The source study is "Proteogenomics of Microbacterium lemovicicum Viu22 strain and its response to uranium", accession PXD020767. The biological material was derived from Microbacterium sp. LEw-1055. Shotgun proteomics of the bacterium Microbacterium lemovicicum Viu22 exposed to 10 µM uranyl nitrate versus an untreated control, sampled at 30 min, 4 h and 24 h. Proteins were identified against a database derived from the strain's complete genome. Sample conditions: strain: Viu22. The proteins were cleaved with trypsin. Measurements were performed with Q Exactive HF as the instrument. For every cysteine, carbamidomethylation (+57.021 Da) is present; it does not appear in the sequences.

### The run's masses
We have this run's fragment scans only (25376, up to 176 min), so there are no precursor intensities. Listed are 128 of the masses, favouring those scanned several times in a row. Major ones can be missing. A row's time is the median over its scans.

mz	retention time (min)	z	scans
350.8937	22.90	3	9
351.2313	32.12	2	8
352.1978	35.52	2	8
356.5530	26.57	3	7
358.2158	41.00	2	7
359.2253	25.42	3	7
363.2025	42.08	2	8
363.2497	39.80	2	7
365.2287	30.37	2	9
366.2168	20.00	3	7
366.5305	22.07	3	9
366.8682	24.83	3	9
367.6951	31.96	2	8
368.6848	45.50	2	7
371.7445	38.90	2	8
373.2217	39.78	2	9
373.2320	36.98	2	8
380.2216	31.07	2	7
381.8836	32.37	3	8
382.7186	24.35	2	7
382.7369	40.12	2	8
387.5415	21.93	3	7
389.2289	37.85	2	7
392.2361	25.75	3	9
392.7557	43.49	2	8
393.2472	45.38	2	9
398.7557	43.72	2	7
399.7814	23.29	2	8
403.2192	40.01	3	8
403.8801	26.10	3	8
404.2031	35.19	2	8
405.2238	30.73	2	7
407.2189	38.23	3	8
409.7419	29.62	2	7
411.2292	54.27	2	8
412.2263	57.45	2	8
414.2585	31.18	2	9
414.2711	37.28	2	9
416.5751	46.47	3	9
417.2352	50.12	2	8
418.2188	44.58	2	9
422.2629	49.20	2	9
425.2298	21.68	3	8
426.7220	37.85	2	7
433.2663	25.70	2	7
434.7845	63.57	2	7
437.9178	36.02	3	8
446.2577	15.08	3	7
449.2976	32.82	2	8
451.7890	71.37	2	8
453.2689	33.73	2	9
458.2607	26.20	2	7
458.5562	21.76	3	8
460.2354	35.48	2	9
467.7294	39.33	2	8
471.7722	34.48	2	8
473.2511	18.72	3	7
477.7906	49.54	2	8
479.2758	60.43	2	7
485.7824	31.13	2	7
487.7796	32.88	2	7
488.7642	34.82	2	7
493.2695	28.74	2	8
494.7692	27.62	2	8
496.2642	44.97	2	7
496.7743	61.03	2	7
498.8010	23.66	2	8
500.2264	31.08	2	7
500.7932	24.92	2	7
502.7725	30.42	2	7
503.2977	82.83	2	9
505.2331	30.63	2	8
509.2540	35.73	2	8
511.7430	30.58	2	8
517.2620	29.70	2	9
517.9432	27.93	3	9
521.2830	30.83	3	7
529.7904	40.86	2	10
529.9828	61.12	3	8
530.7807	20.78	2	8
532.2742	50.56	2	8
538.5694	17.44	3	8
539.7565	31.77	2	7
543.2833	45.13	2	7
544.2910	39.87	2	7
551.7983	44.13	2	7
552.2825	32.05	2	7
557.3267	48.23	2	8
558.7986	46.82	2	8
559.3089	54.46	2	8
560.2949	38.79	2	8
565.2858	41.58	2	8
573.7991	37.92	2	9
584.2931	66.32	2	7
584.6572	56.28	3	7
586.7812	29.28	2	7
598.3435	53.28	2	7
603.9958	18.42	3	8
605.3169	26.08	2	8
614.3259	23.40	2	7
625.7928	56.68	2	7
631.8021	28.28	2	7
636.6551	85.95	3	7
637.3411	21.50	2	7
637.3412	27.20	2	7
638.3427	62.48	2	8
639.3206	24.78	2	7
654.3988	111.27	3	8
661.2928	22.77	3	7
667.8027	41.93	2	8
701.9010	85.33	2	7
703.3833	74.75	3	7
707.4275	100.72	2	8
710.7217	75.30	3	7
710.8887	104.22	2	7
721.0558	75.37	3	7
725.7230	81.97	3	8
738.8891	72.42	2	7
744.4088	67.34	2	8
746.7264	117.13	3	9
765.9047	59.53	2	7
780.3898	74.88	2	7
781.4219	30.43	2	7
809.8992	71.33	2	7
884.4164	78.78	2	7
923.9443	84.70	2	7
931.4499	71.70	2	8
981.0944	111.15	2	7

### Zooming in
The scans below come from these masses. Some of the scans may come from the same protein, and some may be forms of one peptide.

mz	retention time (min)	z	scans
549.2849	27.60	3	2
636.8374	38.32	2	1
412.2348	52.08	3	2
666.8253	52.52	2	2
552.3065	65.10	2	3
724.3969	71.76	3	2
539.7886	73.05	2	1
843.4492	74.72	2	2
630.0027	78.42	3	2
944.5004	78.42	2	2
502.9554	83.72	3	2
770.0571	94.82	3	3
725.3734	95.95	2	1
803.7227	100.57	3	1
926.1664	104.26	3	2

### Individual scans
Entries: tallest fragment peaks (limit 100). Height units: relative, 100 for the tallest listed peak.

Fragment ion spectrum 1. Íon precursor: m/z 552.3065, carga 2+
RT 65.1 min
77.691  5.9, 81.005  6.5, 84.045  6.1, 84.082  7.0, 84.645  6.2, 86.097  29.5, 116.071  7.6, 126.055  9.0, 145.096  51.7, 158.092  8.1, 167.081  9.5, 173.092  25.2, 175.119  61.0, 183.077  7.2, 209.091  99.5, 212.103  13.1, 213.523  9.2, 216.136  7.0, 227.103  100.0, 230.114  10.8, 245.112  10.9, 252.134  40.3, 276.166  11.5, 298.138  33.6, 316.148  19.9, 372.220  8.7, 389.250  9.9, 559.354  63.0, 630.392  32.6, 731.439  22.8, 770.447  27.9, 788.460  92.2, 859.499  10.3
Best hit: [+42.0106]-TTAGTAGLLTR
Assignment confidence: 99%
Annotation: [(175.119, "y1 +R"), (276.166, "y2 +T"), (389.250, "y3 +L"), (559.354, "y5 +GL"), (630.392, "y6 +A"), (731.439, "y7 +T"), (788.460, "y8 +G"), (859.499, "y9 +A"), (245.112, "b2 +[+42.0106]-TT"), (316.148, "b3 +A"), (158.092, "y1-NH3"), (372.220, "y3-NH3"), (770.447, "y8-H2O"), (227.103, "b2-H2O"), (298.138, "b3-H2O"), (116.071, "a1"), (145.096, "int(TA-CO)"), (173.092, "int(TA)"), (212.103, "int(TAG-H2O)"), (230.114, "int(TAG)"), (86.097, "immonium L/I")]

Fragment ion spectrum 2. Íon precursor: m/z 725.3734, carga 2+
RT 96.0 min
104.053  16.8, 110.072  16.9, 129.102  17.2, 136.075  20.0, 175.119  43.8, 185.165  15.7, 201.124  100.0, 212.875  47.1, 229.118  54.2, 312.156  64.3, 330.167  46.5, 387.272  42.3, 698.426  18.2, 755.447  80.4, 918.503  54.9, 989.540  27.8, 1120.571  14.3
Best hit: DLTMAYGPVDVLR
Assignment confidence: 99%
Annotation: [(175.119, "y1 +R"), (387.272, "y3 +VL"), (698.426, "y6 +PVD"), (755.447, "y7 +G"), (918.503, "y8 +Y"), (989.540, "y9 +A"), (1120.571, "y10 +M"), (229.118, "b2 +DL"), (330.167, "b3 +T"), (312.156, "b3-H2O"), (201.124, "a2"), (104.053, "immonium M"), (136.075, "immonium Y")]

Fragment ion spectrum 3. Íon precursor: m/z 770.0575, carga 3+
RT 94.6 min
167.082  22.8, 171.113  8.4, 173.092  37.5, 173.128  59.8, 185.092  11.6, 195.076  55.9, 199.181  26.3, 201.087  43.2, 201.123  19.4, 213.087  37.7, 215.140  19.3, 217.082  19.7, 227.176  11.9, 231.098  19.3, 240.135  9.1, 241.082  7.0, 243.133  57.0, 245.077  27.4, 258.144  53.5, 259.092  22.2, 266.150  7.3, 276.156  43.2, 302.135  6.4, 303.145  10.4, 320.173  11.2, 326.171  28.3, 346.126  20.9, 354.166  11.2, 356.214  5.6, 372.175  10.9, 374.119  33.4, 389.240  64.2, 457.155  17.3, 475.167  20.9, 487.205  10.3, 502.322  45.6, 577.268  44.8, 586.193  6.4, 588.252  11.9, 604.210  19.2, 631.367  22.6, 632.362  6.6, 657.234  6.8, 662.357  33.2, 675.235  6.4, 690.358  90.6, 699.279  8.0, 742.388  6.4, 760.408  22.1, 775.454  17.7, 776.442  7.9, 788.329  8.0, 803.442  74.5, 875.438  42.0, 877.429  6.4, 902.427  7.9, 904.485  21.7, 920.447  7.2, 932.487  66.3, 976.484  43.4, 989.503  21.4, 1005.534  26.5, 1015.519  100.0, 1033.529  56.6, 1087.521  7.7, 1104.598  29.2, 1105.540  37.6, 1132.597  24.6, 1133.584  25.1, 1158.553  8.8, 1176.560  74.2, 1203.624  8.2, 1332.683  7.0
Best hit: YREQLLETVAETDEELLEK
Assignment confidence: 99%
Annotation: [(276.156, "y2 +EK"), (389.240, "y3 +L"), (502.322, "y4 +L"), (631.367, "y5 +E"), (760.408, "y6 +E"), (875.438, "y7 +D"), (976.484, "y8 +T"), (1105.540, "y9 +E"), (1176.560, "y10 +A"), (320.173, "b2 +YR"), (577.268, "b4 +EQ"), (690.358, "b5 +L"), (803.442, "b6 +L"), (932.487, "b7 +E"), (1033.529, "b8 +T"), (1132.597, "b9 +V"), (1203.624, "b10 +A"), (1332.683, "b11 +E"), (258.144, "y2-H2O"), (1087.521, "y9-H2O"), (1158.553, "y10-H2O"), (303.145, "b2-NH3"), (1015.519, "b8-H2O"), (904.485, "a7"), (1005.534, "a8"), (1104.598, "a9"), (171.113, "int(VA)"), (173.092, "int(AE-CO)"), (173.128, "int(TV-CO)"), (199.181, "int(LL-CO)"), (201.087, "int(AE)"), (201.123, "int(TV)"), (213.087, "int(ET-H2O)"), (215.140, "int(LE-CO)"), (217.082, "int(TD)"), (227.176, "int(LL)"), (231.098, "int(ET)"), (241.082, "int(EE-H2O)"), (243.133, "int(LE)"), (245.077, "int(DE)"), (259.092, "int(EE)"), (302.135, "int(AET)"), (346.126, "int(ETD)"), (354.166, "int(EEL-H2O)"), (372.175, "int(EEL)"), (374.119, "int(DEE)"), (475.167, "int(ETDE)"), (487.205, "int(DEEL)")]

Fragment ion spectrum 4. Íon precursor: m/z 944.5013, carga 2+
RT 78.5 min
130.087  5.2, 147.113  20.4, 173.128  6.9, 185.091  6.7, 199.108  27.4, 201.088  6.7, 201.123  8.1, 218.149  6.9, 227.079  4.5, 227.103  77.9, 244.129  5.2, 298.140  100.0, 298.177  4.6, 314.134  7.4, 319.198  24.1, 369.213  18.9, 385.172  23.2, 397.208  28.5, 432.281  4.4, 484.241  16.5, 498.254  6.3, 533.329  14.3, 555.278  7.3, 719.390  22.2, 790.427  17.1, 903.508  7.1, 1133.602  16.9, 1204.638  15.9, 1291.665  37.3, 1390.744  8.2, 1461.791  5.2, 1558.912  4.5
Best hit: LSPEAVSATELAGETITAK
Assignment confidence: 99%
Annotation: [(147.113, "y1 +K"), (218.149, "y2 +A"), (319.198, "y3 +T"), (432.281, "y4 +I"), (533.329, "y5 +T"), (719.390, "y7 +GE"), (790.427, "y8 +A"), (903.508, "y9 +L"), (1133.602, "y11 +TE"), (1204.638, "y12 +A"), (1291.665, "y13 +S"), (1390.744, "y14 +V"), (1461.791, "y15 +A"), (201.123, "b2 +LS"), (298.177, "b3 +P"), (498.254, "b5 +EA"), (130.087, "y1-NH3"), (173.128, "a2"), (185.091, "int(SP)"), (199.108, "int(PE-CO)"), (201.088, "int(EA)"), (227.103, "int(PE)"), (298.140, "int(PEA)"), (314.134, "int(SPE)"), (385.172, "int(SPEA)"), (397.208, "int(PEAV)"), (484.241, "int(PEAVS)"), (555.278, "int(PEAVSA)")]

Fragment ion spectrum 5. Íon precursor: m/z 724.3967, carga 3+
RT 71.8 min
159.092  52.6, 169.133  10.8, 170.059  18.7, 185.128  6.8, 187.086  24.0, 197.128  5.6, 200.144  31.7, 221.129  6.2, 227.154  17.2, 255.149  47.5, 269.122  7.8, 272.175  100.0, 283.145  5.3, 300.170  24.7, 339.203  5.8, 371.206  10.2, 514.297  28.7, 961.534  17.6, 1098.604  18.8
Best hit: WIAALTFGNVHGVYKPGNVK
Assignment confidence: 90%
Annotation: [(514.297, "y5"), (1098.604, "y10"), (300.170, "b2 +WI"), (371.206, "b3 +A"), (272.175, "a2"), (185.128, "int(IA)"), (269.122, "int(PGN)"), (159.092, "immonium W")]

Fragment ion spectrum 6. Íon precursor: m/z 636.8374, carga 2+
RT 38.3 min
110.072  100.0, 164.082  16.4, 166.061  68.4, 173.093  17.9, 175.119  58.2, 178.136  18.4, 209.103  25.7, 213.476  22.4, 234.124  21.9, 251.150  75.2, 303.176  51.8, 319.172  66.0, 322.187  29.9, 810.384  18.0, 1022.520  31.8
Best hit: IHAVAYALDGSR
Assignment confidence: 90%
Annotation: [(175.119, "y1 +R"), (319.172, "y3 +GS"), (1022.520, "y10"), (251.150, "b2 +IH"), (322.187, "b3 +A"), (209.103, "int(HA)"), (110.072, "immonium H")]

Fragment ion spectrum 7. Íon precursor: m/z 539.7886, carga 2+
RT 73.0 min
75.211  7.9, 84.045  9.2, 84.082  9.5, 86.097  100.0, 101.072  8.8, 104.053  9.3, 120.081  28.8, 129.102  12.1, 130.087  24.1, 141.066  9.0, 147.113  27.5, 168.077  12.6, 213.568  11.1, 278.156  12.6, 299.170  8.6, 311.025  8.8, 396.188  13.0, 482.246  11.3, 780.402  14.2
Best hit: QGLGGALGFMK
Assignment confidence: 90%
Annotation: [(147.113, "y1 +K"), (278.156, "y2 +M"), (482.246, "y4 +GF"), (780.402, "y8"), (299.170, "b3 +QGL"), (129.102, "y1-H2O"), (130.087, "y1-NH3"), (168.077, "b2-H2O"), (396.188, "b5-NH3"), (101.072, "a1"), (84.045, "immonium Q-NH3"), (84.082, "immonium K-NH3"), (86.097, "immonium L/I"), (104.053, "immonium M"), (120.081, "immonium F")]

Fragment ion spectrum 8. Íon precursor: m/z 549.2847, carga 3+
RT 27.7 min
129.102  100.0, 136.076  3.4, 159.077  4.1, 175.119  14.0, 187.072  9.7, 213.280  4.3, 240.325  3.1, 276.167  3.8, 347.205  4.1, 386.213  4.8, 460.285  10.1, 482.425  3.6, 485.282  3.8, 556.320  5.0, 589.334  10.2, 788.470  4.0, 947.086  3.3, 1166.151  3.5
Best hit: LKDADEDAAKEIATR
Assignment confidence: 90%
Annotation: [(175.119, "y1 +R"), (276.167, "y2 +T"), (347.205, "y3 +A"), (460.285, "y4 +I"), (589.334, "y5 +E"), (788.470, "y7 +AK")]

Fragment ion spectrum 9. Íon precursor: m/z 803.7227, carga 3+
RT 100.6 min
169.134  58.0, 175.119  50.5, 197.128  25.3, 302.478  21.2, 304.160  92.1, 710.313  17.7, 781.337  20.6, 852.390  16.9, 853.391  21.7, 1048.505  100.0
Best hit: APEGFDVLASTTATPVAAFGSDER
Assignment confidence: 90%
Annotation: [(175.119, "y1 +R"), (304.160, "y2 +E"), (710.313, "y6"), (781.337, "y7 +A"), (852.390, "y8 +A"), (1048.505, "y10 +PV"), (169.134, "int(PV-CO)"), (197.128, "int(PV)")]

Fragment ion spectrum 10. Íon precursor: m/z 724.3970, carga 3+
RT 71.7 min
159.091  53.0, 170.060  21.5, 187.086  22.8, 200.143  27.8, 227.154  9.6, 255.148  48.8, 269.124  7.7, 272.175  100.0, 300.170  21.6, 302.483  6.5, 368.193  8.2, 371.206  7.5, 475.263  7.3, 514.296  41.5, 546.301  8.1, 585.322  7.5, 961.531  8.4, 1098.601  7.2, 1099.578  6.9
Same precursor as scan 5 and at about the same time. Recurring here: scan 5's b2, b3, y5 and y10.
Best hit: WIAALTFGNVHGVYKPGNVK
Assignment confidence: 90%
Annotation: [(514.296, "y5"), (1098.601, "y10"), (300.170, "b2 +WI"), (371.206, "b3 +A"), (272.175, "a2"), (269.124, "int(PGN)"), (368.193, "int(PGNV)"), (159.091, "immonium W")]

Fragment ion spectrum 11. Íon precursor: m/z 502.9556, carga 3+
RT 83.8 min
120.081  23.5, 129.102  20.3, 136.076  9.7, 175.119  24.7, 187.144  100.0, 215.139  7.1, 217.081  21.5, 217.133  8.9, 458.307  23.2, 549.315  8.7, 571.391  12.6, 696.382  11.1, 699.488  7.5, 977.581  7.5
Best hit: TLTDVYDKIGLLR
Assignment confidence: 99%
Annotation: [(175.119, "y1 +R"), (458.307, "y4 +GLL"), (571.391, "y5 +I"), (699.488, "y6 +K"), (977.581, "y8 +YD"), (215.139, "b2 +TL"), (187.144, "a2"), (217.081, "int(TD)"), (136.076, "immonium Y")]

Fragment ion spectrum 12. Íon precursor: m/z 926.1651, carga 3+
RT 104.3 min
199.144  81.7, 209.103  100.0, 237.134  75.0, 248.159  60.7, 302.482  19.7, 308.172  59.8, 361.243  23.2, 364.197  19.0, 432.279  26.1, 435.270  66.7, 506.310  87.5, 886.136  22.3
Best hit: VVVHAPADESRDAVDAITAVASAVALTK
Assignment confidence: 60%
Annotation: [(248.159, "y2 +TK"), (361.243, "y3 +L"), (432.279, "y4 +A"), (199.144, "b2 +VV"), (435.270, "b4 +VH"), (506.310, "b5 +A"), (209.103, "int(HA)"), (237.134, "int(VH)"), (308.172, "int(VHA)")]

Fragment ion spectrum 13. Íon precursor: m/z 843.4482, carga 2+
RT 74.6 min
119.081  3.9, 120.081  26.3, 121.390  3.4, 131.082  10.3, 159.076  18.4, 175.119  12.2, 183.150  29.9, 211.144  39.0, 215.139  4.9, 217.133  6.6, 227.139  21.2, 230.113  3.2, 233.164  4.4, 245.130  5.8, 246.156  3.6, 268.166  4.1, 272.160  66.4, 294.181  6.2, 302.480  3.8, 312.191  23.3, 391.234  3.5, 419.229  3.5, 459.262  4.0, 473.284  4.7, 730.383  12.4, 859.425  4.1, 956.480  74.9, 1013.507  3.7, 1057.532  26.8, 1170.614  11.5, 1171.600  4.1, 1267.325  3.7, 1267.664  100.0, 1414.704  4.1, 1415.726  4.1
Best hit: SAIFPLTPEQEQVAR
Assignment confidence: 99%
Annotation: [(175.119, "y1 +R"), (246.156, "y2 +A"), (473.284, "y4 +QV"), (730.383, "y6 +QE"), (859.425, "y7 +E"), (956.480, "y8 +P"), (1057.532, "y9 +T"), (1170.614, "y10 +L"), (1267.664, "y11 +P"), (159.076, "b2 +SA"), (272.160, "b3 +I"), (419.229, "b4 +F"), (131.082, "a2"), (391.234, "a4"), (183.150, "int(PL-CO)"), (211.144, "int(PL)"), (215.139, "int(LT)"), (217.133, "int(FP-CO)"), (245.130, "int(FP)"), (294.181, "int(PLT-H2O)"), (312.191, "int(PLT)"), (459.262, "int(FPLT)"), (120.081, "immonium F")]

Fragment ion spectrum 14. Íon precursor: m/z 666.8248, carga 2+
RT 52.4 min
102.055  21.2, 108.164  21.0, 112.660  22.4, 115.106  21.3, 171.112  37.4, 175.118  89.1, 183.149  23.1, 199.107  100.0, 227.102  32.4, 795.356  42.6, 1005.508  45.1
Best hit: TPEPIGAETFDR
Assignment confidence: 90%
Annotation: [(175.118, "y1 +R"), (795.356, "y7"), (1005.508, "y9 +PI"), (199.107, "b2 +TP"), (171.112, "a2"), (227.102, "int(PE)"), (102.055, "immonium E")]

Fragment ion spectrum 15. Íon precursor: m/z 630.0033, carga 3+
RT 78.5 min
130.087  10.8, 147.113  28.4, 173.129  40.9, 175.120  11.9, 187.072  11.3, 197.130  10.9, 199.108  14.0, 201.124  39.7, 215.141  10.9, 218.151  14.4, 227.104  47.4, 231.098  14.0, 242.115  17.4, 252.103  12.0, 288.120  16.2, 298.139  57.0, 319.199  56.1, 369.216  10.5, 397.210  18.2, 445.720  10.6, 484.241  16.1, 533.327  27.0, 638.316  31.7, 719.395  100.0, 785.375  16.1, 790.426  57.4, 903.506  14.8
The same neutral mass as scan 4, in a different charge state and at about the same time. The peaks in common include scan 4's b2, y1, y2, y3, y5, y7 and y8.
Best hit: LSPEAVSATELAGETITAK
Assignment confidence: 90%
Annotation: [(147.113, "y1 +K"), (218.151, "y2 +A"), (319.199, "y3 +T"), (533.327, "y5 +TI"), (719.395, "y7 +GE"), (790.426, "y8 +A"), (201.124, "b2 +LS"), (130.087, "y1-NH3"), (173.129, "a2"), (187.072, "int(GE)"), (197.130, "int(TI-H2O)"), (199.108, "int(PE-CO)"), (215.141, "int(TI)"), (227.104, "int(PE)"), (231.098, "int(TE)"), (288.120, "int(GET)"), (298.139, "int(PEA)"), (397.210, "int(PEAV)"), (484.241, "int(PEAVS)")]

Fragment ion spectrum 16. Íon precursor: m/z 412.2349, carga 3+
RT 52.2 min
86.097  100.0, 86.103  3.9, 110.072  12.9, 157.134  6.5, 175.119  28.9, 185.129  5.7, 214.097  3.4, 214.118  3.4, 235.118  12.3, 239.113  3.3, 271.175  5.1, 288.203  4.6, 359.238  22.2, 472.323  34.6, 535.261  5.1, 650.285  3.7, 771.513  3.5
Best hit: DPHTQAILALR
Assignment confidence: 99%
Protein: DNA gyrase subunit B (gyrB, A0A4Y3QPB6, Microbacterium testaceum)
Annotation: [(175.119, "y1 +R"), (288.203, "y2 +L"), (359.238, "y3 +A"), (472.323, "y4 +L"), (650.285, "b6"), (271.175, "y2-NH3"), (157.134, "int(AI-CO)"), (185.129, "int(AI)"), (235.118, "int(PH)"), (239.113, "int(HT)"), (535.261, "int(PHTQA)"), (86.097, "immonium L/I"), (110.072, "immonium H")]

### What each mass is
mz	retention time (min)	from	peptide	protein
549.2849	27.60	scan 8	LKDADEDAAKEIATR	-
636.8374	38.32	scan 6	IHAVAYALDGSR	-
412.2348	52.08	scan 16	DPHTQAILALR	gyrB
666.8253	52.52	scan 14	TPEPIGAETFDR	-
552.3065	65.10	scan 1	[+42.0106]-TTAGTAGLLTR	-
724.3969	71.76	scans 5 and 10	WIAALTFGNVHGVYKPGNVK	-
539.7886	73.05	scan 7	QGLGGALGFMK	-
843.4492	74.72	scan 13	SAIFPLTPEQEQVAR	-
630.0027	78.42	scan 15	LSPEAVSATELAGETITAK	-
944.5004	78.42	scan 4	LSPEAVSATELAGETITAK	-
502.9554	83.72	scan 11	TLTDVYDKIGLLR	-
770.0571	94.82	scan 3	YREQLLETVAETDEELLEK	-
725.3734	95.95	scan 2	DLTMAYGPVDVLR	-
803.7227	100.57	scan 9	APEGFDVLASTTATPVAAFGSDER	-
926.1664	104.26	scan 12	VVVHAPADESRDAVDAITAVASAVALTK (uncertain)	-